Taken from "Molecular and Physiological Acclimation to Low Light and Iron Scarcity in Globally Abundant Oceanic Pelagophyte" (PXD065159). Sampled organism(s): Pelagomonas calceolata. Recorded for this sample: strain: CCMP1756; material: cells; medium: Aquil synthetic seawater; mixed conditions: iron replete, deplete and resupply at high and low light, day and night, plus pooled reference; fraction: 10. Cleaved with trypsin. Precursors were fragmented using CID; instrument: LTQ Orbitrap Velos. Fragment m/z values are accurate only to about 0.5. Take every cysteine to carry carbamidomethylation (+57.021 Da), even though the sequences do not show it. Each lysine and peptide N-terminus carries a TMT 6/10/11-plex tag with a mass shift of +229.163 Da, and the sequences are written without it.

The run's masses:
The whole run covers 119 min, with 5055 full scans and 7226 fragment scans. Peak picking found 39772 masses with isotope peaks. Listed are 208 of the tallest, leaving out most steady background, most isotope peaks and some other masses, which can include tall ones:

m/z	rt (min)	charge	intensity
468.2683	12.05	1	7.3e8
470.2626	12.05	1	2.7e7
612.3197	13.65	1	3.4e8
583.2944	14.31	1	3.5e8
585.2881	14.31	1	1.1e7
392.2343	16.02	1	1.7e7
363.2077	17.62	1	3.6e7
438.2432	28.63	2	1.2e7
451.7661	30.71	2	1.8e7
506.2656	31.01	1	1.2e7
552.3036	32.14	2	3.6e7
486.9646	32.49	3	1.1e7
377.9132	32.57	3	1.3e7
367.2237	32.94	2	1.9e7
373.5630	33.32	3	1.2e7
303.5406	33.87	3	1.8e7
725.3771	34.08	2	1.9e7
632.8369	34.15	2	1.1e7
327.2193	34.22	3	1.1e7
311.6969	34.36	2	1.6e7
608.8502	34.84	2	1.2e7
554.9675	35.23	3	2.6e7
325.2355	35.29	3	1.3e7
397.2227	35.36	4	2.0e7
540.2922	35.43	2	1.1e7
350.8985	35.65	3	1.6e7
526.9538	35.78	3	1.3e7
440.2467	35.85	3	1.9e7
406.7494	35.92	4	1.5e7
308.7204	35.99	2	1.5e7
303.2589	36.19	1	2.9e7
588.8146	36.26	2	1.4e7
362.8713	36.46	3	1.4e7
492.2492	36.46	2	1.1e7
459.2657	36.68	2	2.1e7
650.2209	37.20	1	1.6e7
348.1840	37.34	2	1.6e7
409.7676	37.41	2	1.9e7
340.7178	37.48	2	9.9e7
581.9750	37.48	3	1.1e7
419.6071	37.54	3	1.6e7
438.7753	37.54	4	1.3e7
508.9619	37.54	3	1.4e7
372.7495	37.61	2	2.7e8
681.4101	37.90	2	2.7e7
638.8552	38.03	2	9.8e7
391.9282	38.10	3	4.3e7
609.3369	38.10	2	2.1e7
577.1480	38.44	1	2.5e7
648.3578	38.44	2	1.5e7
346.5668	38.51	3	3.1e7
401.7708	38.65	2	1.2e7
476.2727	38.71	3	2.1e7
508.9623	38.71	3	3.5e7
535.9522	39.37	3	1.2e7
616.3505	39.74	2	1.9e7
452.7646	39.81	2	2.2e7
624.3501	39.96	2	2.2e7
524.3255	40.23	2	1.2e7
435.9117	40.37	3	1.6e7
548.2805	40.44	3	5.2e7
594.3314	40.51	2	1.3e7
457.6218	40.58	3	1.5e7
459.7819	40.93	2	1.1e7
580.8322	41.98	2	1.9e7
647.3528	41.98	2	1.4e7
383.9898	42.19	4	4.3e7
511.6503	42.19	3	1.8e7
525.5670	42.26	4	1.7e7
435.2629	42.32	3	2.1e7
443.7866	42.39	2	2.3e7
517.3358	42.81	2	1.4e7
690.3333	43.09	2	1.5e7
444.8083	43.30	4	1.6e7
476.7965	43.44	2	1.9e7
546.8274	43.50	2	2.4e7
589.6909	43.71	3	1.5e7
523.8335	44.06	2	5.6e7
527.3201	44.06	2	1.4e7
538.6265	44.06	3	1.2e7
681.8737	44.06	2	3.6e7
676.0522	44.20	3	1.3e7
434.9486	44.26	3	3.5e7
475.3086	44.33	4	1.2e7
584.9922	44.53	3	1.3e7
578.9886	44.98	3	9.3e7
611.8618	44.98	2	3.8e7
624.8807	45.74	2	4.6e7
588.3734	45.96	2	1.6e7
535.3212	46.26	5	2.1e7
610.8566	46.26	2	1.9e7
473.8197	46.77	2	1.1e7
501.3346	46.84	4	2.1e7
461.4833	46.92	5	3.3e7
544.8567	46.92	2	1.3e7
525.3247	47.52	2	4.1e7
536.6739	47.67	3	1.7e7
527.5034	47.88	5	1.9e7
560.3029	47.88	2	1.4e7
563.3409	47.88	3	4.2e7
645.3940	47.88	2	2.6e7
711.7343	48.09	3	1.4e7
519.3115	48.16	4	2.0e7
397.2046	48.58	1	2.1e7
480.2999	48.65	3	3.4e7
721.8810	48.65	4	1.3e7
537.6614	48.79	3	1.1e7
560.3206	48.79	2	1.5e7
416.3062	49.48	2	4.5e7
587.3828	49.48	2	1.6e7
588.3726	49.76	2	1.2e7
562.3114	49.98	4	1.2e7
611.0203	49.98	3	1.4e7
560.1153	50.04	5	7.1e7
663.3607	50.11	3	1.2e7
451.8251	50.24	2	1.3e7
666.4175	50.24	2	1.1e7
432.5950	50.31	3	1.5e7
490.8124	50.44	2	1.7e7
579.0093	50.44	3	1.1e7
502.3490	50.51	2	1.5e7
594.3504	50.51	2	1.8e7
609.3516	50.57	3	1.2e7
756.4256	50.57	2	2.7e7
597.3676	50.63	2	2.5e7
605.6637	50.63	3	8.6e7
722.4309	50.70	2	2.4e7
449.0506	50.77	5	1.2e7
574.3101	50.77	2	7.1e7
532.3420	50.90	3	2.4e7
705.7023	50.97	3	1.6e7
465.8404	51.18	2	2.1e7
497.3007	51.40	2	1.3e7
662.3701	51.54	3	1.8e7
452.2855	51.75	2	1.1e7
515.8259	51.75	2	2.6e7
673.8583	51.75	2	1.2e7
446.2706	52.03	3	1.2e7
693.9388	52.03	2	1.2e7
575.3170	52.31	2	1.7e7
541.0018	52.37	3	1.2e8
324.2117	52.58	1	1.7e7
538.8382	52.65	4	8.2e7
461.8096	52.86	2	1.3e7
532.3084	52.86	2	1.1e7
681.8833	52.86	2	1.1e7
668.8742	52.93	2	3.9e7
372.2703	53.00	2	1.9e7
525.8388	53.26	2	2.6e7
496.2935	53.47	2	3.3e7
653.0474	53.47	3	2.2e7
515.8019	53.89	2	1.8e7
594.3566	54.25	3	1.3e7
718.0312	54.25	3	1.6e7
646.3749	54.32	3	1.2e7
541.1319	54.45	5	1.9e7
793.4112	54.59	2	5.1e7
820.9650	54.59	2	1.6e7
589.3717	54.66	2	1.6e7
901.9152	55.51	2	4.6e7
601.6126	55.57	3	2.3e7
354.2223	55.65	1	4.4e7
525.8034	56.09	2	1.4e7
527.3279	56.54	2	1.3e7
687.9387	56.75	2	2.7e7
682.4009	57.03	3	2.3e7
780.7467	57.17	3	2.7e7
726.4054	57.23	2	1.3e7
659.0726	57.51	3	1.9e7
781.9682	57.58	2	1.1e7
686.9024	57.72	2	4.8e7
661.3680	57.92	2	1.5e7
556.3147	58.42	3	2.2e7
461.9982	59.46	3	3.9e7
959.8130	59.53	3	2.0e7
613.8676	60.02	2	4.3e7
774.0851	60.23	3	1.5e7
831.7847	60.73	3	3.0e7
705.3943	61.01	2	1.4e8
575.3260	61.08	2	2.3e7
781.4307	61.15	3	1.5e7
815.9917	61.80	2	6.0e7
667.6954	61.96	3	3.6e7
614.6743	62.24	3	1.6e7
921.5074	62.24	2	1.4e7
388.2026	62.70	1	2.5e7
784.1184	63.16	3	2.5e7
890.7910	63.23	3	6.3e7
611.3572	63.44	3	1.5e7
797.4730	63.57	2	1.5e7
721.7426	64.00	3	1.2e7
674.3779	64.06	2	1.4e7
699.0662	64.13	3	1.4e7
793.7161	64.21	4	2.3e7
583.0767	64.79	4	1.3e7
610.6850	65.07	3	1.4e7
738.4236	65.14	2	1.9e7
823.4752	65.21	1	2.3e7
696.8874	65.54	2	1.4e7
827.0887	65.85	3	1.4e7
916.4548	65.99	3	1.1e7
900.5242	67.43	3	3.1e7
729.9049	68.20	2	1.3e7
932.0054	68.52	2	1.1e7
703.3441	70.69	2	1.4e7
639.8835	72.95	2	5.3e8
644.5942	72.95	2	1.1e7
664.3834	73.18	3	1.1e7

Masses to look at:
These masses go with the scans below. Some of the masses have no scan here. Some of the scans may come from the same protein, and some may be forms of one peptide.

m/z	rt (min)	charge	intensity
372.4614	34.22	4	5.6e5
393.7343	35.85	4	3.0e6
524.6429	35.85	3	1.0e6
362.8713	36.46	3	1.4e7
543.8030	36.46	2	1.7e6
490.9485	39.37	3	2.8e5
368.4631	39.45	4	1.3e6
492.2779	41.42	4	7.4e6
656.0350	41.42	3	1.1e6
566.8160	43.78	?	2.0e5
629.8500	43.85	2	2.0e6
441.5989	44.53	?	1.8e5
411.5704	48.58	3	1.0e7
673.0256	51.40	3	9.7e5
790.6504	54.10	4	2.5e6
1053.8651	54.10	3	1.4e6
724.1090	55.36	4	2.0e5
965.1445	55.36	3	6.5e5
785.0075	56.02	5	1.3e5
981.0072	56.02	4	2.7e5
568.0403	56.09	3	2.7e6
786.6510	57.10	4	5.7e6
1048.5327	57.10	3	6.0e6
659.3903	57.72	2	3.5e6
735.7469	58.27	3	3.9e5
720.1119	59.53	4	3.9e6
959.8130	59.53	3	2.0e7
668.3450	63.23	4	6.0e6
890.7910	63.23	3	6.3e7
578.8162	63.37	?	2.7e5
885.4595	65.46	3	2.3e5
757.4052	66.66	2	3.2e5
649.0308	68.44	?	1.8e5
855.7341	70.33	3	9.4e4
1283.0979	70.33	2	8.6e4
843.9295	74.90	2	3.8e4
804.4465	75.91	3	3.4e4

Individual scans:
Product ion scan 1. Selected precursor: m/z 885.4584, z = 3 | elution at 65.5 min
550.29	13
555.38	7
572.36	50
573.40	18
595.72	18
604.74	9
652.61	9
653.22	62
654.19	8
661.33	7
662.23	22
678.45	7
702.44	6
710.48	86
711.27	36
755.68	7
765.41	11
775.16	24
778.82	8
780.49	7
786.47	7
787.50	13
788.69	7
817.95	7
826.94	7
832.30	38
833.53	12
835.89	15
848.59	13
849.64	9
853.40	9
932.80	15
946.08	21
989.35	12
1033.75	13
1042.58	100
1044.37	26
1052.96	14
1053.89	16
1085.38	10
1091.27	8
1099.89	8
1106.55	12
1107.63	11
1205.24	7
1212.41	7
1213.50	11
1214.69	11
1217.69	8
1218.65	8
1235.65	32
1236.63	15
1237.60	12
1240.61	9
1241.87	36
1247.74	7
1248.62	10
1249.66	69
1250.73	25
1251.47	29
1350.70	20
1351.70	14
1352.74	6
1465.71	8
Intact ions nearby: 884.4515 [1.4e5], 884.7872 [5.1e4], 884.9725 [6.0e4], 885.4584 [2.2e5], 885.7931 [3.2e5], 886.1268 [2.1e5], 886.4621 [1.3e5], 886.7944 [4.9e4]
Rank 1: GGLDFLKDDENINSQPFMR (99%)
From: Ribulose bisphosphate carboxylase large chain (PCAL00307_LOCUS749, A0A7S3ZJL7)
What each peak is: 550.29 y4; 678.45 y5 +Q; 765.41 y6 +S; 1106.55 y9 +NIN; 1235.65 y10 +E; 1350.70 y11 +D; 1465.71 y12 +D; 1099.89 y16++; 572.36 b4; 595.72 b7++ +FLK; 653.22 b8++ +D; 710.48 b9++ +D; 775.16 b10++ +E; 832.30 b11++ +N; 989.35 b14++ +INS; 1052.96 b15++ +Q; 1240.61 b18++ +PFM; 661.33 y5-NH3; 1217.69 y10-H2O; 1218.65 y10-NH3; 573.40 b4 isotope; 1236.63 y10 isotope; 1351.70 y11 isotope

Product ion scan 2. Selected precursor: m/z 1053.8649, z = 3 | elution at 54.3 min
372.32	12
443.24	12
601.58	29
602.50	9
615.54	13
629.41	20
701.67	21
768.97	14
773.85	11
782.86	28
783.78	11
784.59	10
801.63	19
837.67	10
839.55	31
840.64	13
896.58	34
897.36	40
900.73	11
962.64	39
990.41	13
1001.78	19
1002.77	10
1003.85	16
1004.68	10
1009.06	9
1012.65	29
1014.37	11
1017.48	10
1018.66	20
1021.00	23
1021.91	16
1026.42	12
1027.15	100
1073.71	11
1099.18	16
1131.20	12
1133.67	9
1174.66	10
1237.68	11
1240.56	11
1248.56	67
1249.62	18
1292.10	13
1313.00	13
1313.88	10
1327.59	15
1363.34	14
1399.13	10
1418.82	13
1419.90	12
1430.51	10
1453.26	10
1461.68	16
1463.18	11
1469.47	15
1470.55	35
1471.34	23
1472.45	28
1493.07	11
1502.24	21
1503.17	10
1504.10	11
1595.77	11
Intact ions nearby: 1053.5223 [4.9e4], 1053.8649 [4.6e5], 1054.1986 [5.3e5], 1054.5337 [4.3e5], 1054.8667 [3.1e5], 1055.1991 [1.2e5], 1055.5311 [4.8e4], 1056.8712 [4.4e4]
Rank 1: AAAATGEVKGSYLNMTAGNNDEM[Oxidation]ITR (98%)
From: Ribulose bisphosphate carboxylase large chain (PCAL00307_LOCUS749, A0A7S3ZJL7)
What each peak is: 1237.68 y11; 1595.77 y14 +LNM; 1430.51 y25++; 372.32 b2 +AA; 443.24 b3 +A; 615.54 b5 +AT; 801.63 b7 +GE; 629.41 b9++ +VK; 701.67 b11++ +GS; 782.86 b12++ +Y; 839.55 b13++ +L; 896.58 b14++ +N; 1012.65 b16++ +MT; 1133.67 b19++ +AGN; 1248.56 b21++ +ND; 1313.00 b22++ +E; 990.41 y8-H2O

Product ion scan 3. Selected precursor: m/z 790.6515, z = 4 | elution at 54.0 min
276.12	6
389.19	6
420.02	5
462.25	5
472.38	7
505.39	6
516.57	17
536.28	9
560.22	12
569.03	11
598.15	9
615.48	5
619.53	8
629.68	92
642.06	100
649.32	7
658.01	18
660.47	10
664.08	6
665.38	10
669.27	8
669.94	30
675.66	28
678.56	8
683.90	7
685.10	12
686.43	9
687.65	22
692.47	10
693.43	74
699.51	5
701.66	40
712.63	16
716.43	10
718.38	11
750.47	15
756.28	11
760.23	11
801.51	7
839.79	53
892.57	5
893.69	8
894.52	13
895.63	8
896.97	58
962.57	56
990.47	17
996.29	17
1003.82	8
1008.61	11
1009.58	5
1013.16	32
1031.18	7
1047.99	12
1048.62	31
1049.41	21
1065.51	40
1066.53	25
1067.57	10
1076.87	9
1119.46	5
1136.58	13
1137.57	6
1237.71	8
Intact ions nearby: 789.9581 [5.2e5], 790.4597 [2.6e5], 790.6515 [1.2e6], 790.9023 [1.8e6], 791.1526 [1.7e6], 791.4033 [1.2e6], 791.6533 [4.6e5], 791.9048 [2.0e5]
Same neutral mass as scan 2, at another charge and at about the same time. Shared peaks include scan 2's b5, b7, b9++, b11++, b13++, b14++ and y11.
Rank 1: AAAATGEVKGSYLNMTAGNNDEM[Oxidation]ITR (99%)
From: Ribulose bisphosphate carboxylase large chain (PCAL00307_LOCUS749, A0A7S3ZJL7)
What each peak is: 276.12 y2 +TR; 389.19 y3 +I; 536.28 y4 +M[Oxidation]; 665.38 y5 +E; 894.52 y7 +ND; 1008.61 y8 +N; 1065.51 y9 +G; 1136.58 y10 +A; 569.03 y10++; 1237.71 y11 +T; 619.53 y11++; 685.10 y12++ +M; 615.48 b5; 801.51 b7 +GE; 629.68 b9++ +VK; 658.01 b10++ +G; 701.66 b11++ +S; 839.79 b13++ +YL; 896.97 b14++ +N; 1047.99 b17++ +MTA; 1076.87 b18++ +G; 990.47 y8-H2O; 1119.46 y10-NH3; 1003.82 b16-H2O++; 895.63 y7 isotope; 1009.58 y8 isotope; 1066.53 y9 isotope; 1137.57 y10 isotope

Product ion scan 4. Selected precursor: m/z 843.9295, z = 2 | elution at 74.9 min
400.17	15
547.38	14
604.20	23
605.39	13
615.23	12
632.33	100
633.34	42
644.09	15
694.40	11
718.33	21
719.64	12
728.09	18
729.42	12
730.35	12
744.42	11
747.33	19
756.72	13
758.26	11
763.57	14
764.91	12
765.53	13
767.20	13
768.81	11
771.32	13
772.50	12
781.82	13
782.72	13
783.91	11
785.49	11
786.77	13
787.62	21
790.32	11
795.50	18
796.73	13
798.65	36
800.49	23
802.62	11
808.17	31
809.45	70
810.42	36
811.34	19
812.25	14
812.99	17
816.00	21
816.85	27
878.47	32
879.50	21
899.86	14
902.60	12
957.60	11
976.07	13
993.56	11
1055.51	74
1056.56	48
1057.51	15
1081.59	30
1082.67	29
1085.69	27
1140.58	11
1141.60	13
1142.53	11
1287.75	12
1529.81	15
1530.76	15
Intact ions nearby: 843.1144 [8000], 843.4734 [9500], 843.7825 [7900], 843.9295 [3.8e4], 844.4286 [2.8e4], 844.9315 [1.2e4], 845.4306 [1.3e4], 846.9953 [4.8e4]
Rank 1: GIFFDMDWASLR (99%)
From: Ribulose bisphosphate carboxylase large chain (PCAL00307_LOCUS749, A0A7S3ZJL7)
What each peak is: 632.33 y5; 747.33 y6 +D; 878.47 y7 +M; 993.56 y8 +D; 1140.58 y9 +F; 400.17 b2 +GI; 547.38 b3 +F; 694.40 b4 +F; 809.45 b5 +D; 1055.51 b7 +MD; 730.35 y6-NH3; 633.34 y5 isotope; 810.42 b5 isotope; 879.50 y7 isotope; 1056.56 b7 isotope

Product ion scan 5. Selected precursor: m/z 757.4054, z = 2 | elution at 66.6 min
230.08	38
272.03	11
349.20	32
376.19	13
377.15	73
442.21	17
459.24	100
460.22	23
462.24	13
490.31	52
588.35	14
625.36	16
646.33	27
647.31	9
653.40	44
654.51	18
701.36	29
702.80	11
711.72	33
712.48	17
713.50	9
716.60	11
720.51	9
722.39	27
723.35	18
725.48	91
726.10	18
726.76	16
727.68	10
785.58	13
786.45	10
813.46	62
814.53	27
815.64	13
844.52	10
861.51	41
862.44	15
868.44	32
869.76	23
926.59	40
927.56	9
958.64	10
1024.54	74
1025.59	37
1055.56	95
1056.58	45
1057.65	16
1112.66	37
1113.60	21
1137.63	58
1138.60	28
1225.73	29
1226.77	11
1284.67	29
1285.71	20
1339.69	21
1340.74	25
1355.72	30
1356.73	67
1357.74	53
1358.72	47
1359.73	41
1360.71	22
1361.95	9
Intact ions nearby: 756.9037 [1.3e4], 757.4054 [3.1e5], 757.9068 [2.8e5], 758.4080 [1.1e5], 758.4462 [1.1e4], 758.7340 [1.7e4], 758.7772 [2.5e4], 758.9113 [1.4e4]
Rank 1: FLYCIEGINR (99%)
From: Ribulose bisphosphate carboxylase large chain (PCAL00307_LOCUS749, A0A7S3ZJL7)
What each peak is: 459.24 y4; 588.35 y5 +E; 701.36 y6 +I; 861.51 y7 +C; 1024.54 y8 +Y; 1137.63 y9 +L; 377.15 b1 +F; 490.31 b2 +L; 653.40 b3 +Y; 813.46 b4 +C; 926.59 b5 +I; 1055.56 b6 +E; 1112.66 b7 +G; 1225.73 b8 +I; 1339.69 b9 +N; 442.21 y4-NH3; 349.20 a1; 462.24 a2; 625.36 a3; 460.22 y4 isotope; 654.51 b3 isotope; 814.53 b4 isotope; 862.44 y7 isotope; 927.56 b5 isotope; 1025.59 y8 isotope; 1056.58 b6 isotope; 1113.60 b7 isotope; 1138.60 y9 isotope; 1226.77 b8 isotope

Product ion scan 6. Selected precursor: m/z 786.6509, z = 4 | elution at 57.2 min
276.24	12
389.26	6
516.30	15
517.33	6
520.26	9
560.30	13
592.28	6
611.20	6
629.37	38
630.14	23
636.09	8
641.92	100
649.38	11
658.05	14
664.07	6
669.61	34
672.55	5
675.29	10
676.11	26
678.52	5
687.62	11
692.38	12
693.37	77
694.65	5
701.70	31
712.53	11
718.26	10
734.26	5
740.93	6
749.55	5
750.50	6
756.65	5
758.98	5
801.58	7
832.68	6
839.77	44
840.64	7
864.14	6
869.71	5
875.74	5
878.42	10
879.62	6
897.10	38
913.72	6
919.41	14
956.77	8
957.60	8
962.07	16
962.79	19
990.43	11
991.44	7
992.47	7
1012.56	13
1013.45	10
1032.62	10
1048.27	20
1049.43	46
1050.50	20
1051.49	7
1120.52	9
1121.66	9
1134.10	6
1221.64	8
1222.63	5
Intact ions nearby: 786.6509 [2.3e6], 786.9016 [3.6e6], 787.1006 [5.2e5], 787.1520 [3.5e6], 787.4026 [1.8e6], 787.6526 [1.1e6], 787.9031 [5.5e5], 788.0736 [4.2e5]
Compared with scan 2, this peptide measures about 16.00 Da lighter. The peaks in common include scan 2's b7, b9++, b11++, b13++ and b16++. Moved by the same mass: scan 2's y11 to 1221.64.
Rank 1: AAAATGEVKGSYLNMTAGNNDEMITR (99%)
From: Ribulose bisphosphate carboxylase large chain (PCAL00307_LOCUS749, A0A7S3ZJL7)
What each peak is: 276.24 y2 +TR; 389.26 y3 +I; 520.26 y4 +M; 649.38 y5 +E; 878.42 y7 +ND; 992.47 y8 +N; 1049.43 y9 +G; 1120.52 y10 +A; 1221.64 y11 +T; 672.55 b6; 801.58 b7 +E; 629.37 b9++ +VK; 658.05 b10++ +G; 701.70 b11++ +S; 839.77 b13++ +YL; 962.07 b15++ +NM; 1012.56 b16++ +T; 1048.27 b17++ +A; 1032.62 y9-NH3; 1050.50 y9 isotope; 1222.63 y11 isotope

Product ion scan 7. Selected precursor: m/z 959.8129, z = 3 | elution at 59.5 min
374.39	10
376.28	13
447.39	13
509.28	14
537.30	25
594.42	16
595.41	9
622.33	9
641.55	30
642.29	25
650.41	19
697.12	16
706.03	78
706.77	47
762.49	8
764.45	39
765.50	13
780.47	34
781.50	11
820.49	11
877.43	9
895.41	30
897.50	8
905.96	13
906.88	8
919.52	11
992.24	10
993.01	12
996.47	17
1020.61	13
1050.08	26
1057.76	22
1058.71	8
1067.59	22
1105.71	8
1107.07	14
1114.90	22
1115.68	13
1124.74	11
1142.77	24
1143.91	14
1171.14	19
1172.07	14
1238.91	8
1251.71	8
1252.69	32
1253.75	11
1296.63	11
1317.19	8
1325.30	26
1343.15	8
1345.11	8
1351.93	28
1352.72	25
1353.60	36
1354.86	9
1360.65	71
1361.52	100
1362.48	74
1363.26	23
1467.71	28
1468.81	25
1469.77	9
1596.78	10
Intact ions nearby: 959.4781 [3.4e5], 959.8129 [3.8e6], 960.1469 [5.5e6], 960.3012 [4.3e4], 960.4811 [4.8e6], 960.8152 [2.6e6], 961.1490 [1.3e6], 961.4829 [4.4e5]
Rank 1: GSYLNMTAGNNDEMITRGEFAK (99%)
From: Ribulose bisphosphate carboxylase large chain (PCAL00307_LOCUS749, A0A7S3ZJL7)
What each peak is: 376.28 y1 +K; 447.39 y2 +A; 594.42 y3 +F; 780.47 y5 +GE; 641.55 y9++; 820.49 y12++ +NDE; 905.96 y14++ +GN; 992.24 y16++ +TA; 1057.76 y17++ +M; 1114.90 y18++ +N; 1171.14 y19++ +L; 1252.69 y20++ +Y; 374.39 b2 +GS; 537.30 b3 +Y; 650.41 b4 +L; 764.45 b5 +N; 895.41 b6 +M; 996.47 b7 +T; 1067.59 b8 +A; 1467.71 b12; 1596.78 b13 +E; 1142.77 b19++; 1251.71 b21++ +FA; 762.49 y5-H2O; 919.52 y6-NH3; 1020.61 y7-NH3; 1105.71 y18-H2O++; 509.28 a3; 877.43 y13++ or b6-H2O; 765.50 b5 isotope; 781.50 y5 isotope; 1468.81 b12 isotope

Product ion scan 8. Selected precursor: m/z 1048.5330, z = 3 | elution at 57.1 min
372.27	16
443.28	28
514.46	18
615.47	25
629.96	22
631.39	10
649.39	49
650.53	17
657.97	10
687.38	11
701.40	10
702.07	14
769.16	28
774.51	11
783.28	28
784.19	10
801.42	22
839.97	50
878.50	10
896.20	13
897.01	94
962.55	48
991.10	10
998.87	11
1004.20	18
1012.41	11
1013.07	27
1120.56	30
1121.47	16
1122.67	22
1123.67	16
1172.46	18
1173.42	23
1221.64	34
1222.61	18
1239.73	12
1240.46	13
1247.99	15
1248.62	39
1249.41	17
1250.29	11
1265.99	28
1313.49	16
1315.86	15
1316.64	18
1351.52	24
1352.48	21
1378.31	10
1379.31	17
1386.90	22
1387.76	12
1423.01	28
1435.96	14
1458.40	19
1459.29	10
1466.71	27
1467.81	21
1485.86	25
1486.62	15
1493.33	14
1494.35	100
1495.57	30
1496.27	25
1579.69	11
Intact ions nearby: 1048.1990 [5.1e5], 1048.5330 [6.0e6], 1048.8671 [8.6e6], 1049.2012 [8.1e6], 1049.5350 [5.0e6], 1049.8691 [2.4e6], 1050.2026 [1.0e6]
The same neutral mass as scan 6, at another charge and at about the same time. Shared peaks include scan 6's b7, b10++, b11++, b13++, y5, y7, y10 and y11.
Rank 1: AAAATGEVKGSYLNMTAGNNDEMITR (99%)
From: Ribulose bisphosphate carboxylase large chain (PCAL00307_LOCUS749, A0A7S3ZJL7)
What each peak is: 649.39 y5; 878.50 y7 +ND; 1120.56 y10 +AGN; 1221.64 y11 +T; 1466.71 y13 +NM; 1579.69 y14 +L; 1122.67 y18++; 1172.46 y19++ +V; 1315.86 y22++ +TGE; 1351.52 y23++ +A; 1386.90 y24++ +A; 372.27 b2 +AA; 443.28 b3 +A; 514.46 b4 +A; 615.47 b5 +T; 801.42 b7 +GE; 657.97 b10++ +VKG; 701.40 b11++ +S; 783.28 b12++ +Y; 839.97 b13++ +L; 1248.62 b21++; 631.39 y5-H2O; 650.53 y5 isotope; 1121.47 y10 isotope; 1222.61 y11 isotope; 1467.81 y13 isotope

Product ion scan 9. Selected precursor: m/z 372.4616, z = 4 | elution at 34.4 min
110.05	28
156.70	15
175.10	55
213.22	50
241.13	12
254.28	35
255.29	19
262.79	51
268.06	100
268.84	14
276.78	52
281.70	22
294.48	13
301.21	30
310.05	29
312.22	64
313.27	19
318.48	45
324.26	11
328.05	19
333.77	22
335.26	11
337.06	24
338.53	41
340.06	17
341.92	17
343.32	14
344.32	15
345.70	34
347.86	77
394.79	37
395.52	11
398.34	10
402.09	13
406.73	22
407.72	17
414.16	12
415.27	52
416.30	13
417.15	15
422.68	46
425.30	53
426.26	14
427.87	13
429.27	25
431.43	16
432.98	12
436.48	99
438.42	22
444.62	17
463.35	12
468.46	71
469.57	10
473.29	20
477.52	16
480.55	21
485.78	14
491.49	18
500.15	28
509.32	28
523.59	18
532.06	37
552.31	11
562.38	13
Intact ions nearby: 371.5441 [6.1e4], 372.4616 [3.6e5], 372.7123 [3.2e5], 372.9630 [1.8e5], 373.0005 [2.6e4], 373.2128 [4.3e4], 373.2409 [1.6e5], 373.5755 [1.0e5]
Rank 1: ANHM[Oxidation]ILHLHR (99%)
From: Ribulose bisphosphate carboxylase large chain (PCAL00307_LOCUS749, A0A7S3ZJL7)
What each peak is: 175.10 y1 +R; 312.22 y2 +H; 425.30 y3 +L; 562.38 y4 +H; 338.53 y5++ +L; 394.79 y6++ +I; 468.46 y7++ +M[Oxidation]; 301.21 b1 +A; 415.27 b2 +N; 552.31 b3 +H; 276.78 b3++; 406.73 b5++ +M[Oxidation]I; 463.35 b6++ +L; 532.06 b7++ +H; 110.05 H immonium; 416.30 b2 isotope; 426.26 y3 isotope

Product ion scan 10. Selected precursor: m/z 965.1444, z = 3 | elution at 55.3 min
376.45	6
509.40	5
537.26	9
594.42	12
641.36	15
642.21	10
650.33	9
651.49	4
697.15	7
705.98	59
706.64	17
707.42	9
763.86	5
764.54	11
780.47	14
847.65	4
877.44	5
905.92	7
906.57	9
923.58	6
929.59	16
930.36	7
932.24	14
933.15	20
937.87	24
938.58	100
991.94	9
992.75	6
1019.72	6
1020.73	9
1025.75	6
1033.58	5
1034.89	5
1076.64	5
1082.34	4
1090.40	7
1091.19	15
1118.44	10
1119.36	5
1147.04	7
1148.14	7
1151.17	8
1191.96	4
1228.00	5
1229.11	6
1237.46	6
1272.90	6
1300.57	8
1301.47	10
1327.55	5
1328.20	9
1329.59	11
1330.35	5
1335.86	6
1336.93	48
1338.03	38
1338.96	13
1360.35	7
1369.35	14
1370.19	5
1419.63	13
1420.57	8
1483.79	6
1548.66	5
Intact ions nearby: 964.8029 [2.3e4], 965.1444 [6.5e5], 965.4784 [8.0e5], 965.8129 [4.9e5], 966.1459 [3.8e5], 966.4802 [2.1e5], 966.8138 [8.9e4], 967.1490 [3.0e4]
Relative to scan 7, the neutral mass is about 15.99 Da heavier. Shared peaks include that scan's b4, b5, y1, y3, y5, y9++, y14++ and y16++. Shifted by that mass: that scan's b12 to 1483.79.
Rank 1: GSYLNM[Oxidation]TAGNNDEMITRGEFAK (99%)
From: Ribulose bisphosphate carboxylase large chain (PCAL00307_LOCUS749, A0A7S3ZJL7)
What each peak is: 376.45 y1 +K; 594.42 y3 +FA; 780.47 y5 +GE; 641.36 y9++; 705.98 y10++ +E; 877.44 y13++ +NND; 905.92 y14++ +G; 991.94 y16++ +TA; 537.26 b3 +GSY; 650.33 b4 +L; 764.54 b5 +N; 1483.79 b12; 1019.72 y7-H2O; 1020.73 y7-NH3; 651.49 b4 isotope

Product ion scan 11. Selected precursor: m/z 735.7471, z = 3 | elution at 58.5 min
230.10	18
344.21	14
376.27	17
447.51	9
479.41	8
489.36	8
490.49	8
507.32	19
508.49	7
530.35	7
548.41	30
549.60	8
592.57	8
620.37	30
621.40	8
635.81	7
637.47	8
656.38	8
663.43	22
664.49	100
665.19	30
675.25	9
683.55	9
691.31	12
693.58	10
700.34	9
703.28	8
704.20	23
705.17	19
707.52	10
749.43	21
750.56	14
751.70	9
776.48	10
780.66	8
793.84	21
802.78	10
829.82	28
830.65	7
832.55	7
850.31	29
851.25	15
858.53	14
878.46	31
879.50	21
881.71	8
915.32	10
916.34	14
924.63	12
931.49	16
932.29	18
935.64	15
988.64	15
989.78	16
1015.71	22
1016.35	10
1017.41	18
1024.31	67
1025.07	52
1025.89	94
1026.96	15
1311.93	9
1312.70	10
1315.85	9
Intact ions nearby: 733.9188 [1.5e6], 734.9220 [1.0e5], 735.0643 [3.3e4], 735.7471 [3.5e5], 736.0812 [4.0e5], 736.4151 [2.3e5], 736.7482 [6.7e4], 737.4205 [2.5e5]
Rank 1: NYIEEGPQILRDTAK (99%)
From: Ribulose bisphosphate carboxylase large chain (PCAL00307_LOCUS749, A0A7S3ZJL7)
What each peak is: 376.27 y1 +K; 548.41 y3 +TA; 663.43 y4 +D; 635.81 y9++; 664.49 y10++ +G; 793.84 y12++ +EE; 850.31 y13++ +I; 931.49 y14++ +Y; 344.21 b1 +N; 507.32 b2 +Y; 620.37 b3 +I; 749.43 b4 +E; 878.46 b5 +E; 637.47 b9++; 530.35 y3-H2O; 489.36 b2-H2O; 508.49 b2 isotope; 549.60 y3 isotope; 621.40 b3 isotope; 879.50 b5 isotope

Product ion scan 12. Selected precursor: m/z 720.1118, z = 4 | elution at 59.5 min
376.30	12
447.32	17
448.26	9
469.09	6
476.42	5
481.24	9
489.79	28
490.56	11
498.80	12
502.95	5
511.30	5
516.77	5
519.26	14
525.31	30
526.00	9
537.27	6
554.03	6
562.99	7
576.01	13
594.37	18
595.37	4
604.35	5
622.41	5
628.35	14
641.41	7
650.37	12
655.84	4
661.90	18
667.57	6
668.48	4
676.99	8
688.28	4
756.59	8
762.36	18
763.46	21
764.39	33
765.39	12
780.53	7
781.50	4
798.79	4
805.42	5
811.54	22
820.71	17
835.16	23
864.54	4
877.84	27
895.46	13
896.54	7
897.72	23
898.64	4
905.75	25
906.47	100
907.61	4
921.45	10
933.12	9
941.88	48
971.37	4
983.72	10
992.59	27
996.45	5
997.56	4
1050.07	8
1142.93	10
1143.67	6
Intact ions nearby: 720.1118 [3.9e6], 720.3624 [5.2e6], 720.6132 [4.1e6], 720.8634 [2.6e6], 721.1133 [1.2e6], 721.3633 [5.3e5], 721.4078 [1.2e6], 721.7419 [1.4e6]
The same neutral mass as scan 7, in a different charge state and at about the same time. Recurring here: that scan's b7, b19++, y1, y2, y3, y5, y9++ and y12++.
Rank 1: GSYLNMTAGNNDEMITRGEFAK (99%)
From: Ribulose bisphosphate carboxylase large chain (PCAL00307_LOCUS749, A0A7S3ZJL7)
What each peak is: 376.30 y1 +K; 447.32 y2 +A; 594.37 y3 +F; 780.53 y5 +GE; 576.01 y8++ +ITR; 641.41 y9++ +M; 820.71 y12++ +NDE; 877.84 y13++ +N; 941.88 y15++ +AG; 661.90 y16+++ +T; 537.27 b3 +GSY; 650.37 b4 +L; 764.39 b5 +N; 895.46 b6 +M; 996.45 b7 +T; 498.80 b7++; 676.99 b11++; 1142.93 b19++; 811.54 y12-H2O++; 519.26 b3-H2O or y7++; 763.46 y11++ or y5-NH3; 595.37 y3 isotope; 765.39 b5 isotope; 781.50 y5 isotope; 896.54 b6 isotope; 997.56 b7 isotope

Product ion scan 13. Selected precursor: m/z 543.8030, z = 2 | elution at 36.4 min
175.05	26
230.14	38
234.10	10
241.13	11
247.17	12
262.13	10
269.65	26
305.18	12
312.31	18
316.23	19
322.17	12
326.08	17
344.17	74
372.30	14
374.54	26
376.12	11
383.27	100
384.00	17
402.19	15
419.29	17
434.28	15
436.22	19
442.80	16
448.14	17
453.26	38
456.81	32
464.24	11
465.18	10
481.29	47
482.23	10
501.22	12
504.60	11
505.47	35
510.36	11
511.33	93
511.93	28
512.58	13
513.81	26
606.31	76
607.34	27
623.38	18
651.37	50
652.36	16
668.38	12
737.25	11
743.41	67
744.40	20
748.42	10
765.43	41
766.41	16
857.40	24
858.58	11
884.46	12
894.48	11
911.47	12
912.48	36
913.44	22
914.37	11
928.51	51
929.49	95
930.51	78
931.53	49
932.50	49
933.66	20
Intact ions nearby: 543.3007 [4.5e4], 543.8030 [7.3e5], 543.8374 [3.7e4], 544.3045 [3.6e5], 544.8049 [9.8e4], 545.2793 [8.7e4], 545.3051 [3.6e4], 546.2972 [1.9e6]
Rank 1: NHGINFR (95%)
From: Ribulose bisphosphate carboxylase large chain (PCAL00307_LOCUS749, A0A7S3ZJL7)
What each peak is: 175.05 y1 +R; 322.17 y2 +F; 436.22 y3 +N; 606.31 y5 +GI; 743.41 y6 +H; 372.30 y6++; 344.17 b1 +N; 481.29 b2 +H; 651.37 b4 +GI; 765.43 b5 +N; 383.27 b5++; 912.48 b6 +F; 456.81 b6++; 305.18 y2-NH3; 464.24 b2-NH3; 748.42 b5-NH3; 894.48 b6-H2O; 316.23 a1; 453.26 a2; 510.36 a3; 623.38 a4; 482.23 b2 isotope; 607.34 y5 isotope; 652.36 b4 isotope; 744.40 y6 isotope; 766.41 b5 isotope; 913.44 b6 isotope

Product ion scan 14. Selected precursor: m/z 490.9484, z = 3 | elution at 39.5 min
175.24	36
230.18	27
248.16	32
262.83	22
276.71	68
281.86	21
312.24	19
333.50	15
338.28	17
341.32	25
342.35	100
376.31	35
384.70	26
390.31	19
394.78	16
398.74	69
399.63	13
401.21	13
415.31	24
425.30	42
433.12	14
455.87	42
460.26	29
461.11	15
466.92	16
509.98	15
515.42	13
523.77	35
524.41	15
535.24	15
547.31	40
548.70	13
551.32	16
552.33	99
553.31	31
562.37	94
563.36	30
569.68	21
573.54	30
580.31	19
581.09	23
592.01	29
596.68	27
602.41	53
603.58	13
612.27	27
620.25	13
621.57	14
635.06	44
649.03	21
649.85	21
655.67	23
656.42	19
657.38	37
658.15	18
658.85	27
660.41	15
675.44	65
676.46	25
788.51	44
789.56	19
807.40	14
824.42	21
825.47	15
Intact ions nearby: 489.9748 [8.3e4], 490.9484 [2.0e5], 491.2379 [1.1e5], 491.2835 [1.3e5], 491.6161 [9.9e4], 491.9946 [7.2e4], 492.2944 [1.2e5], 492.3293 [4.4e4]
Against scan 9, the neutral mass is about 15.99 Da lighter. The peaks in common include scan 9's b3, b3++, y1, y2, y3, y4, y5++ and y6++. Moved by the same mass, divided by the ion's charge: that scan's b5++ to 398.74, b7++ to 523.77, y7++ to 460.26.
Rank 1: ANHMILHLHR (99%)
From: Ribulose bisphosphate carboxylase large chain (PCAL00307_LOCUS749, A0A7S3ZJL7)
What each peak is: 175.24 y1 +R; 312.24 y2 +H; 425.30 y3 +L; 562.37 y4 +H; 281.86 y4++; 675.44 y5 +L; 338.28 y5++; 788.51 y6 +I; 394.78 y6++; 460.26 y7++ +M; 415.31 b2 +AN; 552.33 b3 +H; 276.71 b3++; 342.35 b4++ +M; 398.74 b5++ +I; 523.77 b7++ +LH; 580.31 b8++ +L; 649.03 b9++ +H; 553.31 b3 isotope; 563.36 y4 isotope; 676.46 y5 isotope; 789.56 y6 isotope

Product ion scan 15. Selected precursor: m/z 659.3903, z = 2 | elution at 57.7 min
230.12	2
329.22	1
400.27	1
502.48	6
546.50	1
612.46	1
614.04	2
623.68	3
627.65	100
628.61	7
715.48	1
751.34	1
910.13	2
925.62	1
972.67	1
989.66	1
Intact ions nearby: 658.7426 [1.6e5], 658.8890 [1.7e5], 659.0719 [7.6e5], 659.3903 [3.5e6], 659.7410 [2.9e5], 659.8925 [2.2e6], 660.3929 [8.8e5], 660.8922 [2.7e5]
Rank 1: VALEAM[Oxidation]VLAR (60%)
From: Ribulose bisphosphate carboxylase large chain (PCAL00307_LOCUS749, A0A7S3ZJL7), if the peptide is right
What each peak is: nothing assigned

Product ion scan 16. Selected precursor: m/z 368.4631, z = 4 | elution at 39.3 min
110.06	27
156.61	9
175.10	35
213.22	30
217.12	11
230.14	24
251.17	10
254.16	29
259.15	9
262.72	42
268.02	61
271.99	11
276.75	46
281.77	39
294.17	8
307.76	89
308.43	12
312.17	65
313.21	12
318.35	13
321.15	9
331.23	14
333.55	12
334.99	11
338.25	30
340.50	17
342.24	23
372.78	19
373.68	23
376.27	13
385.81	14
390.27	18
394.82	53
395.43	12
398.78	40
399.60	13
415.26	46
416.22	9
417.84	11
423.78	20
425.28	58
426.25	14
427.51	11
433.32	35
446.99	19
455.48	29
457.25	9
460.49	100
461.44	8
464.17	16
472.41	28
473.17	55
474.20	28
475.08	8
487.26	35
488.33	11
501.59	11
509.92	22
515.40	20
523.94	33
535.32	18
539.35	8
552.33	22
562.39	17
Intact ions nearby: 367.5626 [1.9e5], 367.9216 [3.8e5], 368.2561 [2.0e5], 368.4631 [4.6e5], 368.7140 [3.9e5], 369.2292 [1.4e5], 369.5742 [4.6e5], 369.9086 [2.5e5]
The same neutral mass as scan 14, at another charge and at about the same time. Recurring here: that scan's b7++, y1, y2, y3, y4, y5++, y6++ and y7++.
Rank 1: ANHMILHLHR (99%)
From: Ribulose bisphosphate carboxylase large chain (PCAL00307_LOCUS749, A0A7S3ZJL7)
What each peak is: 175.10 y1 +R; 312.17 y2 +H; 425.28 y3 +L; 562.39 y4 +H; 338.25 y5++ +L; 394.82 y6++ +I; 460.49 y7++ +M; 415.26 b2 +AN; 552.33 b3 +H; 276.75 b3++; 398.78 b5++ +MI; 455.48 b6++ +L; 523.94 b7++ +H; 110.06 H immonium; 416.22 b2 isotope; 426.25 y3 isotope

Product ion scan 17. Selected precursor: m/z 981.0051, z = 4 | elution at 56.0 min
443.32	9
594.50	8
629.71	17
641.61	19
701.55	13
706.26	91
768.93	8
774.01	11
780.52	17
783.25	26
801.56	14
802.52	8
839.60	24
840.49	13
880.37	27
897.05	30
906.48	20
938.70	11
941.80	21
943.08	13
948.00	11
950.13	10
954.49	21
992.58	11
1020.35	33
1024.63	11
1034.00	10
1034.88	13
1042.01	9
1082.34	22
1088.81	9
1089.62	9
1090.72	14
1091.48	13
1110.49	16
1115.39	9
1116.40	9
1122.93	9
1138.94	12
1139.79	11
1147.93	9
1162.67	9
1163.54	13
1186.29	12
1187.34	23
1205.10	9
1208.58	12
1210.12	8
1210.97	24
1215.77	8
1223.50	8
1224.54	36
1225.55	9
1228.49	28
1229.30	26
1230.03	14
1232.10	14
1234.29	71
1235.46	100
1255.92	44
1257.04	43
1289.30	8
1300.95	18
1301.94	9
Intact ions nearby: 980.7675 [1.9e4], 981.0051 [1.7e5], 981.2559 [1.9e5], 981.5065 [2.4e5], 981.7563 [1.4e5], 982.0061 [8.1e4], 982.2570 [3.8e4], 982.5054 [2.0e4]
Relative to scan 3, this peptide measures about 761.41 Da heavier. Recurring here: scan 3's b7, b11++ and b13++.
Rank 1: AAAATGEVKGSYLNM[Oxidation]TAGNNDEMITRGEFAK (85%)
From: Ribulose bisphosphate carboxylase large chain (PCAL00307_LOCUS749, A0A7S3ZJL7)
What each peak is: 594.50 y3 +FAK; 780.52 y5 +GE; 941.80 y15++; 1122.93 y18++ +NM[Oxidation]T; 443.32 b3 +AAA; 801.56 b7; 701.55 b11++; 839.60 b13++ +YL; 1020.35 b16++ +NM[Oxidation]T; 1255.92 b21++; 706.26 y10++ or y4-NH3; 802.52 b7 isotope

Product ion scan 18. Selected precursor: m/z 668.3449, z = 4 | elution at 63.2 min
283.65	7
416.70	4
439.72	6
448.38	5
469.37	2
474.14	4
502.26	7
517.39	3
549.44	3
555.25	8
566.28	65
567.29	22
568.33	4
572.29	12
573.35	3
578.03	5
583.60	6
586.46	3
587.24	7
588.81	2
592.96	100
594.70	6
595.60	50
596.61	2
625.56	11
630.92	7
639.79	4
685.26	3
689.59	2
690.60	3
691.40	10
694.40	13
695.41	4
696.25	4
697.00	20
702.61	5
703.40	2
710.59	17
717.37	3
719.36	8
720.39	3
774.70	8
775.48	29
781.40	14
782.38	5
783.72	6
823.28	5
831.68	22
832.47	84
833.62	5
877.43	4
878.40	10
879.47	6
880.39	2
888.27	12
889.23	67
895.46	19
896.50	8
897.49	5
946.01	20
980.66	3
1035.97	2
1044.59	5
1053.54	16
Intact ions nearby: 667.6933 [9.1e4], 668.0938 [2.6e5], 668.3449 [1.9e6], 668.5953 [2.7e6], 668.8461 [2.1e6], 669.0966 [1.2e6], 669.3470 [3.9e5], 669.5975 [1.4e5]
Relative to scan 1, this peptide measures about 16.00 Da heavier. The peaks in common include scan 1's b4, b7++, b9++ and b10++. Moved by the same mass: scan 1's y4 to 566.28, y5 to 694.40, y6 to 781.40.
Rank 1: GGLDFLKDDENINSQPFM[Oxidation]R (99%)
From: Ribulose bisphosphate carboxylase large chain (PCAL00307_LOCUS749, A0A7S3ZJL7)
What each peak is: 469.37 y3 +FM[Oxidation]R; 566.28 y4 +P; 694.40 y5 +Q; 781.40 y6 +S; 895.46 y7 +N; 572.29 b4; 719.36 b5 +F; 832.47 b6 +L; 595.60 b7++ +K; 710.59 b9++ +DD; 774.70 b10++ +E; 888.27 b12++ +NI; 1053.54 b15++ +NSQ; 877.43 y7-H2O; 878.40 y7-NH3; 691.40 a5; 567.29 y4 isotope; 573.35 b4 isotope; 695.41 y5 isotope; 720.39 b5 isotope; 782.38 y6 isotope; 833.62 b6 isotope; 896.50 y7 isotope

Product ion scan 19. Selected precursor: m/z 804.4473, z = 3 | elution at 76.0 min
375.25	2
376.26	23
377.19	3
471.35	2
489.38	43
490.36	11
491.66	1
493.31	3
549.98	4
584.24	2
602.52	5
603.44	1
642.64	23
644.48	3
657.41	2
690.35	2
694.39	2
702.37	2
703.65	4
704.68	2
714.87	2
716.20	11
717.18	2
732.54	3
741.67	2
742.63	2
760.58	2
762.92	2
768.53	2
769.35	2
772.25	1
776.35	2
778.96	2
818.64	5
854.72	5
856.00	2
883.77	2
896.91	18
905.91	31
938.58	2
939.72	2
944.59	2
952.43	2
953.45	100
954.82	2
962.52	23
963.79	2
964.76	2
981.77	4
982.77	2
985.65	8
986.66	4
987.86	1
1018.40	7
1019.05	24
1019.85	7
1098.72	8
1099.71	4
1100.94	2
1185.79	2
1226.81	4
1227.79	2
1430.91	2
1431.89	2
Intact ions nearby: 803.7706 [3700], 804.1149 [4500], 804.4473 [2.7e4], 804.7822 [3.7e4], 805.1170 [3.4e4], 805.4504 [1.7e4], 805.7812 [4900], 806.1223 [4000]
Rank 1: LEGDPLMIQGFYDTLLK (99%)
From: Ribulose bisphosphate carboxylase large chain (PCAL00307_LOCUS749, A0A7S3ZJL7)
What each peak is: 376.26 y1 +K; 489.38 y2 +L; 602.52 y3 +L; 703.65 y4 +T; 818.64 y5 +D; 981.77 y6 +Y; 1185.79 y8 +GF; 644.48 b4; 741.67 b5 +P; 854.72 b6 +L; 985.65 b7 +M; 1098.72 b8 +I; 549.98 b8++; 1226.81 b9 +Q; 642.64 b10++ +G; 1430.91 b11 +F; 716.20 b11++; 905.91 b14++ +YDT; 896.91 b14-H2O++; 953.45 b15-H2O++; 377.19 y1 isotope; 490.36 y2 isotope; 603.44 y3 isotope; 704.68 y4 isotope; 982.77 y6 isotope; 986.66 b7 isotope; 1099.71 b8 isotope; 1227.79 b9 isotope; 1431.89 b11 isotope

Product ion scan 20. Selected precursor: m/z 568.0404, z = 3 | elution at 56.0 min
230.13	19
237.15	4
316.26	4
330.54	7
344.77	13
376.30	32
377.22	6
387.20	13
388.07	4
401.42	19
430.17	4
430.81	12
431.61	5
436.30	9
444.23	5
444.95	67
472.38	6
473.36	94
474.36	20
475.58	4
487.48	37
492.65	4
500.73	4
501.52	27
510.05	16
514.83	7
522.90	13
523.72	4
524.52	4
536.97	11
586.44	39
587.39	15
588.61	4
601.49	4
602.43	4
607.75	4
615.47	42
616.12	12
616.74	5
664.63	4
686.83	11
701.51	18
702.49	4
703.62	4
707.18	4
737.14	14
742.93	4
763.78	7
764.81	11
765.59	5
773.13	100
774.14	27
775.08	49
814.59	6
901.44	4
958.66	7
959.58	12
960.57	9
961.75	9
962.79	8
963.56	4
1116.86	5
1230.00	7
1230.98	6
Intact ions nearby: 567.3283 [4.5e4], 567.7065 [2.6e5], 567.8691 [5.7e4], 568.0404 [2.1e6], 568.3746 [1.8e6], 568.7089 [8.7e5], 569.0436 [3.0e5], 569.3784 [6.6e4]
Rank 1: TKLSIDLPK (99%)
From: Ribulose bisphosphate carboxylase large chain (PCAL00307_LOCUS749, A0A7S3ZJL7)
What each peak is: 376.30 y1 +K; 473.36 y2 +P; 237.15 y2++; 586.44 y3 +L; 701.51 y4 +D; 814.59 y5 +I; 901.44 y6 +S; 686.83 y8++ +KL; 344.77 b2++ +TK; 401.42 b3++ +L; 444.95 b4++ +S; 501.52 b5++ +I; 1116.86 b6 +D; 1230.00 b7 +L; 615.47 b7++; 377.22 y1 isotope; 474.36 y2 isotope; 587.39 y3 isotope; 702.49 y4 isotope; 1230.98 b7 isotope

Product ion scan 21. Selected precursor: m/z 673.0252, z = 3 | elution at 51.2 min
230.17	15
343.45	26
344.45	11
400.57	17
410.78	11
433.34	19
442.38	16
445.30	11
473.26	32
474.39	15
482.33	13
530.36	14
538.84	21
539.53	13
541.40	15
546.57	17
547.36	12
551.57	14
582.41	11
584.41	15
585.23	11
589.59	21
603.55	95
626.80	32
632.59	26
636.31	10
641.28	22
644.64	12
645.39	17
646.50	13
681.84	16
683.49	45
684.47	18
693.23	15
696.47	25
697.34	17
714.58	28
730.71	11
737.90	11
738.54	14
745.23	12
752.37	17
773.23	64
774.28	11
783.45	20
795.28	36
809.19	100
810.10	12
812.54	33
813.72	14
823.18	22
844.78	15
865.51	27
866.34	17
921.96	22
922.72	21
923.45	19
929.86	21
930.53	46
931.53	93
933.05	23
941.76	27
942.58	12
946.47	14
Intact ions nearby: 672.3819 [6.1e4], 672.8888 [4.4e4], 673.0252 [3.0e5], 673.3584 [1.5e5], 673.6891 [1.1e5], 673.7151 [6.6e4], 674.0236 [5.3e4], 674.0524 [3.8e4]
Rank 1: NEGRNYIEEGPQILR (99%)
From: Ribulose bisphosphate carboxylase large chain (PCAL00307_LOCUS749, A0A7S3ZJL7)
What each peak is: 683.49 y6; 812.54 y7 +E; 941.76 y8 +E; 773.23 y13++; 473.26 b2 +NE; 530.36 b3 +G; 482.33 b6++ +RNY; 538.84 b7++ +I; 603.55 b8++ +E; 696.47 b10++ +EG; 745.23 b11++ +P; 809.19 b12++ +Q; 865.51 b13++ +I; 921.96 b14++ +L; 783.45 b5-NH3; 946.47 b6-NH3; 445.30 a2; 684.47 y6 isotope; 813.72 y7 isotope; 942.58 y8 isotope

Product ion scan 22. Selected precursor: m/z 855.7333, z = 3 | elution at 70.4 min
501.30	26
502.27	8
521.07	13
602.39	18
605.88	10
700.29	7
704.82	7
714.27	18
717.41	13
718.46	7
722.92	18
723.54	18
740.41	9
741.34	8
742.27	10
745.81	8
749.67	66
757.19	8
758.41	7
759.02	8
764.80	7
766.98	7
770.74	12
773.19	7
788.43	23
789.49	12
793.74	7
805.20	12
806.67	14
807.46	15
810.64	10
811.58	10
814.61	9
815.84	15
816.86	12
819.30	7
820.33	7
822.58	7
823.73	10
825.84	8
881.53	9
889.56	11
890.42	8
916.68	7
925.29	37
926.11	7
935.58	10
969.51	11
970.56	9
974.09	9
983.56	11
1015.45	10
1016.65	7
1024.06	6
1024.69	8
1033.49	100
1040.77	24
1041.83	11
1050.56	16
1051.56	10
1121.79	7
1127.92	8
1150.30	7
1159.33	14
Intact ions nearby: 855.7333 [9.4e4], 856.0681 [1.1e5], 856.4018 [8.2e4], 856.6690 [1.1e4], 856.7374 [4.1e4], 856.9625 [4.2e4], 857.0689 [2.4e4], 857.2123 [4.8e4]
Rank 1: DISFNYASTDTADFADTPTANV (99%)
From: Ribulose bisphosphate carboxylase large chain (PCAL00307_LOCUS749, A0A7S3ZJL7)
What each peak is: 501.30 y5; 602.39 y6 +T; 717.41 y7 +D; 788.43 y8 +A; 935.58 y9 +F; 1050.56 y10 +D; 969.51 b6; 722.92 b11++; 889.56 b14++ +ADF; 925.29 b15++ +A; 700.29 y7-NH3; 749.67 b12-H2O++; 1024.06 b17-H2O++; 502.27 y5 isotope; 718.46 y7 isotope; 1051.56 y10 isotope

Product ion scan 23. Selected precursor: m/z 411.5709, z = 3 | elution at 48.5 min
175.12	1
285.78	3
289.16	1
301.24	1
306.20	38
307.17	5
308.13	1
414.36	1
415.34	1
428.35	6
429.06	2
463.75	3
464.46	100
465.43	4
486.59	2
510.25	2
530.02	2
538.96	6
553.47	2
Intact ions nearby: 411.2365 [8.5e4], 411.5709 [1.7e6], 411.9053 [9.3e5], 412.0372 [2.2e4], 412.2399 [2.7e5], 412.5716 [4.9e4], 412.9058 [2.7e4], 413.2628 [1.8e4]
Rank 1: ALRLEDMR (98%)
From: Ribulose bisphosphate carboxylase large chain (PCAL00307_LOCUS749, A0A7S3ZJL7)
What each peak is: 306.20 y2 +MR; 285.78 b3++ +ALR; 464.46 b6++ +LED

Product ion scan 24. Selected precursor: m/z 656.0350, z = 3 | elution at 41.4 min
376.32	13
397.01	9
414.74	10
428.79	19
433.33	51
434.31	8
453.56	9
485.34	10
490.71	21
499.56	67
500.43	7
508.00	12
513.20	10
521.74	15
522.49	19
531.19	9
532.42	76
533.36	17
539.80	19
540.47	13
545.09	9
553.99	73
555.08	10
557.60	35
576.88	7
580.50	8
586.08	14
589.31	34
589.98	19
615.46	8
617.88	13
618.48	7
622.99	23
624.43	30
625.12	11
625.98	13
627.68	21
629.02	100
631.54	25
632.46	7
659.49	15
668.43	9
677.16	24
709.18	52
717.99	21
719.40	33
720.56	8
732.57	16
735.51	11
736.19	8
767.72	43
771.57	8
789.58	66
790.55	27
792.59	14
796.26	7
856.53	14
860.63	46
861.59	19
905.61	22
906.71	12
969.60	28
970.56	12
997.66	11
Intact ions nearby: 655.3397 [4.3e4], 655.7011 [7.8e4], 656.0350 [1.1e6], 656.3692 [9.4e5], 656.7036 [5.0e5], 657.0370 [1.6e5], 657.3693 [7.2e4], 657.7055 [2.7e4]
Rank 1: M[Oxidation]AGVDHIHAGTVVGK (99%)
From: Ribulose bisphosphate carboxylase large chain (PCAL00307_LOCUS749, A0A7S3ZJL7)
What each peak is: 376.32 y1 +K; 433.33 y2 +G; 532.42 y3 +V; 631.54 y4 +V; 732.57 y5 +T; 789.58 y6 +G; 860.63 y7 +A; 997.66 y8 +H; 499.56 y8++; 624.43 y10++ +HI; 719.40 b5; 856.53 b6 +H; 428.79 b6++; 969.60 b7 +I; 485.34 b7++; 553.99 b8++ +H; 589.31 b9++ +A; 617.88 b10++ +G; 668.43 b11++ +T; 717.99 b12++ +V; 767.72 b13++ +V; 796.26 b14++ +G; 771.57 y6-H2O; 615.46 y10-H2O++; 580.50 b9-H2O++; 709.18 b12-H2O++; 434.31 y2 isotope; 533.36 y3 isotope; 632.46 y4 isotope; 720.56 b5 isotope; 790.55 y6 isotope; 861.59 y7 isotope; 970.56 b7 isotope

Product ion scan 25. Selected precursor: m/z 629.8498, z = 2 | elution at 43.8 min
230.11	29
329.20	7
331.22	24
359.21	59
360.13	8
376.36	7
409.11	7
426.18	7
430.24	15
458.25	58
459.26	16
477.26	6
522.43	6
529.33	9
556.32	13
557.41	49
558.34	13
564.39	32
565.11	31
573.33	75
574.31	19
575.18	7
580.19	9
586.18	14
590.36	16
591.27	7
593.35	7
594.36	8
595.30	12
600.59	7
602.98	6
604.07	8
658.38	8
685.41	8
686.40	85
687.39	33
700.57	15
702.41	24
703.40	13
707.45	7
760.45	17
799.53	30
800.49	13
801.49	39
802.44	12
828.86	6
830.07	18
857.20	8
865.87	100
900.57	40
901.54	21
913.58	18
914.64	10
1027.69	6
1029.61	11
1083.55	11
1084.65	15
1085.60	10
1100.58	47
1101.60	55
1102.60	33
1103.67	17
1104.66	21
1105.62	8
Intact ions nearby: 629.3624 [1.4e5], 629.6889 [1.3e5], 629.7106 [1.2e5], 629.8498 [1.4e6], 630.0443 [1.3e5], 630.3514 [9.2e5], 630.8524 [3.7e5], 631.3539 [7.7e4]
Rank 1: EVVELNNGR (99%)
From: Light harvesting protein (PCAL00307_LOCUS8092, A0A7S3ZSQ8)
What each peak is: 573.33 y5; 702.41 y6 +E; 801.49 y7 +V; 900.57 y8 +V; 359.21 b1 +E; 458.25 b2 +V; 557.41 b3 +V; 686.40 b4 +E; 799.53 b5 +L; 913.58 b6 +N; 1027.69 b7 +N; 1084.65 b8 +G; 329.20 y3-NH3; 556.32 y5-NH3; 685.41 y6-NH3; 331.22 a1; 430.24 a2; 529.33 a3; 360.13 b1 isotope; 459.26 b2 isotope; 558.34 b3 isotope; 574.31 y5 isotope; 687.39 b4 isotope; 703.40 y6 isotope; 800.49 b5 isotope; 802.44 y7 isotope; 901.54 y8 isotope; 914.64 b6 isotope; 1085.60 b8 isotope

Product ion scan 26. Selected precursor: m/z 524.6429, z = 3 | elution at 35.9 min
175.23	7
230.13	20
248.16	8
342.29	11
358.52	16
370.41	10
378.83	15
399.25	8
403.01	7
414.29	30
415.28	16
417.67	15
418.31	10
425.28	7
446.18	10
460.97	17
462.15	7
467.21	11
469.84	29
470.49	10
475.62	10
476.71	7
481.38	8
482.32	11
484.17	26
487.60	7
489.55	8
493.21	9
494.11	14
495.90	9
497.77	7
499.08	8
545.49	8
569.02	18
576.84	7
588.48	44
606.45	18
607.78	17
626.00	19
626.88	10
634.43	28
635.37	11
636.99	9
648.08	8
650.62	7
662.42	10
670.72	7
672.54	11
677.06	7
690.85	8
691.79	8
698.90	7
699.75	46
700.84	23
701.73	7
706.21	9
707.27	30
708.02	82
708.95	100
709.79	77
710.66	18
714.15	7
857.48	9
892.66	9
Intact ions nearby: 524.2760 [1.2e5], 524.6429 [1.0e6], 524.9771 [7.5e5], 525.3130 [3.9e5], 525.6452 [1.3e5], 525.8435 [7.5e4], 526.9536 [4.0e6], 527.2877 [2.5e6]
Compared with scan 13, the neutral mass is about 485.32 Da heavier. Recurring here: scan 13's y1 and y5. Moved by the same mass, divided by the ion's charge: that scan's b5++ to 626.00 (b7++ here), b6++ to 699.75 (b8++ here).
Rank 1: QKNHGINFR (98%)
From: Ribulose bisphosphate carboxylase large chain (PCAL00307_LOCUS749, A0A7S3ZJL7)
What each peak is: 175.23 y1 +R; 606.45 y5; 857.48 y7 +NH; 607.78 y8++ +K; 484.17 b4++; 569.02 b6++ +GI; 626.00 b7++ +N; 699.75 b8++ +F

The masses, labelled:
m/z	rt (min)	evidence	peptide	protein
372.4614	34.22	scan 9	ANHM[Oxidation]ILHLHR	Ribulose bisphosphate carboxylase large chain (A0A7S3ZJL7)
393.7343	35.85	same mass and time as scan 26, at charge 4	QKNHGINFR	Ribulose bisphosphate carboxylase large chain (A0A7S3ZJL7)
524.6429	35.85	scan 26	QKNHGINFR	Ribulose bisphosphate carboxylase large chain (A0A7S3ZJL7)
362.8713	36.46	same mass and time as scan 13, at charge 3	NHGINFR	Ribulose bisphosphate carboxylase large chain (A0A7S3ZJL7)
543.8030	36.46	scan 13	NHGINFR	Ribulose bisphosphate carboxylase large chain (A0A7S3ZJL7)
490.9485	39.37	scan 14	ANHMILHLHR	Ribulose bisphosphate carboxylase large chain (A0A7S3ZJL7)
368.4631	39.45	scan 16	ANHMILHLHR	Ribulose bisphosphate carboxylase large chain (A0A7S3ZJL7)
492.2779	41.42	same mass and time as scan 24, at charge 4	M[Oxidation]AGVDHIHAGTVVGK	Ribulose bisphosphate carboxylase large chain (A0A7S3ZJL7)
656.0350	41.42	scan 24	M[Oxidation]AGVDHIHAGTVVGK	Ribulose bisphosphate carboxylase large chain (A0A7S3ZJL7)
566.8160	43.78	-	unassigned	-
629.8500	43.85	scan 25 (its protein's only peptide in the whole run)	EVVELNNGR	Light harvesting protein (A0A7S3ZSQ8) (rests on one peptide)
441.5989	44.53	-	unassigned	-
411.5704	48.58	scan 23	ALRLEDMR	Ribulose bisphosphate carboxylase large chain (A0A7S3ZJL7)
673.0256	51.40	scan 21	NEGRNYIEEGPQILR	Ribulose bisphosphate carboxylase large chain (A0A7S3ZJL7)
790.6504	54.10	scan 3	AAAATGEVKGSYLNMTAGNNDEM[Oxidation]ITR	Ribulose bisphosphate carboxylase large chain (A0A7S3ZJL7)
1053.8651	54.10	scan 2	AAAATGEVKGSYLNMTAGNNDEM[Oxidation]ITR	Ribulose bisphosphate carboxylase large chain (A0A7S3ZJL7)
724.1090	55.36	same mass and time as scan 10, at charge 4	GSYLNM[Oxidation]TAGNNDEMITRGEFAK	Ribulose bisphosphate carboxylase large chain (A0A7S3ZJL7)
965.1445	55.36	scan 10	GSYLNM[Oxidation]TAGNNDEMITRGEFAK	Ribulose bisphosphate carboxylase large chain (A0A7S3ZJL7)
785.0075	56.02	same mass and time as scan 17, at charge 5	AAAATGEVKGSYLNM[Oxidation]TAGNNDEMITRGEFAK	Ribulose bisphosphate carboxylase large chain (A0A7S3ZJL7)
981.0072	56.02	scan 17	AAAATGEVKGSYLNM[Oxidation]TAGNNDEMITRGEFAK	Ribulose bisphosphate carboxylase large chain (A0A7S3ZJL7)
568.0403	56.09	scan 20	TKLSIDLPK	Ribulose bisphosphate carboxylase large chain (A0A7S3ZJL7)
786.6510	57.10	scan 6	AAAATGEVKGSYLNMTAGNNDEMITR	Ribulose bisphosphate carboxylase large chain (A0A7S3ZJL7)
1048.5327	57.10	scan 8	AAAATGEVKGSYLNMTAGNNDEMITR	Ribulose bisphosphate carboxylase large chain (A0A7S3ZJL7)
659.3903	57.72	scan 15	VALEAM[Oxidation]VLAR (uncertain)	Ribulose bisphosphate carboxylase large chain (A0A7S3ZJL7), if the peptide is right
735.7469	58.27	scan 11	NYIEEGPQILRDTAK	Ribulose bisphosphate carboxylase large chain (A0A7S3ZJL7)
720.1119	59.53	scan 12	GSYLNMTAGNNDEMITRGEFAK	Ribulose bisphosphate carboxylase large chain (A0A7S3ZJL7)
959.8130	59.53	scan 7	GSYLNMTAGNNDEMITRGEFAK	Ribulose bisphosphate carboxylase large chain (A0A7S3ZJL7)
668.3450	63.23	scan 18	GGLDFLKDDENINSQPFM[Oxidation]R	Ribulose bisphosphate carboxylase large chain (A0A7S3ZJL7)
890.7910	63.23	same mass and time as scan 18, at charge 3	GGLDFLKDDENINSQPFM[Oxidation]R	Ribulose bisphosphate carboxylase large chain (A0A7S3ZJL7)
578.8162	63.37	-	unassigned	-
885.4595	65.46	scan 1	GGLDFLKDDENINSQPFMR	Ribulose bisphosphate carboxylase large chain (A0A7S3ZJL7)
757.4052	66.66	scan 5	FLYCIEGINR	Ribulose bisphosphate carboxylase large chain (A0A7S3ZJL7)
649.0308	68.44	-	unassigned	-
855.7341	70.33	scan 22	DISFNYASTDTADFADTPTANV	Ribulose bisphosphate carboxylase large chain (A0A7S3ZJL7)
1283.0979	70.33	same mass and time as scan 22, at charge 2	DISFNYASTDTADFADTPTANV	Ribulose bisphosphate carboxylase large chain (A0A7S3ZJL7)
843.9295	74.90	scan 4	GIFFDMDWASLR	Ribulose bisphosphate carboxylase large chain (A0A7S3ZJL7)
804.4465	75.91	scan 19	LEGDPLMIQGFYDTLLK	Ribulose bisphosphate carboxylase large chain (A0A7S3ZJL7)

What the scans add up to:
- Scans 1, 2, 3, 4, 5, 6, 7, 8, 9, 10, 11, 12, 13, 14, 16, 17, 18, 19, 20, 21, 22, 23, 24 and 26: 16 peptides of Ribulose bisphosphate carboxylase large chain (PCAL00307_LOCUS749, A0A7S3ZJL7). These scans cover residues 136-143, 199-217, 222-262, 289-298, 307-315, 323-375, 435-453 and 467-488 of its 488 residues. Scan 15 may belong here too.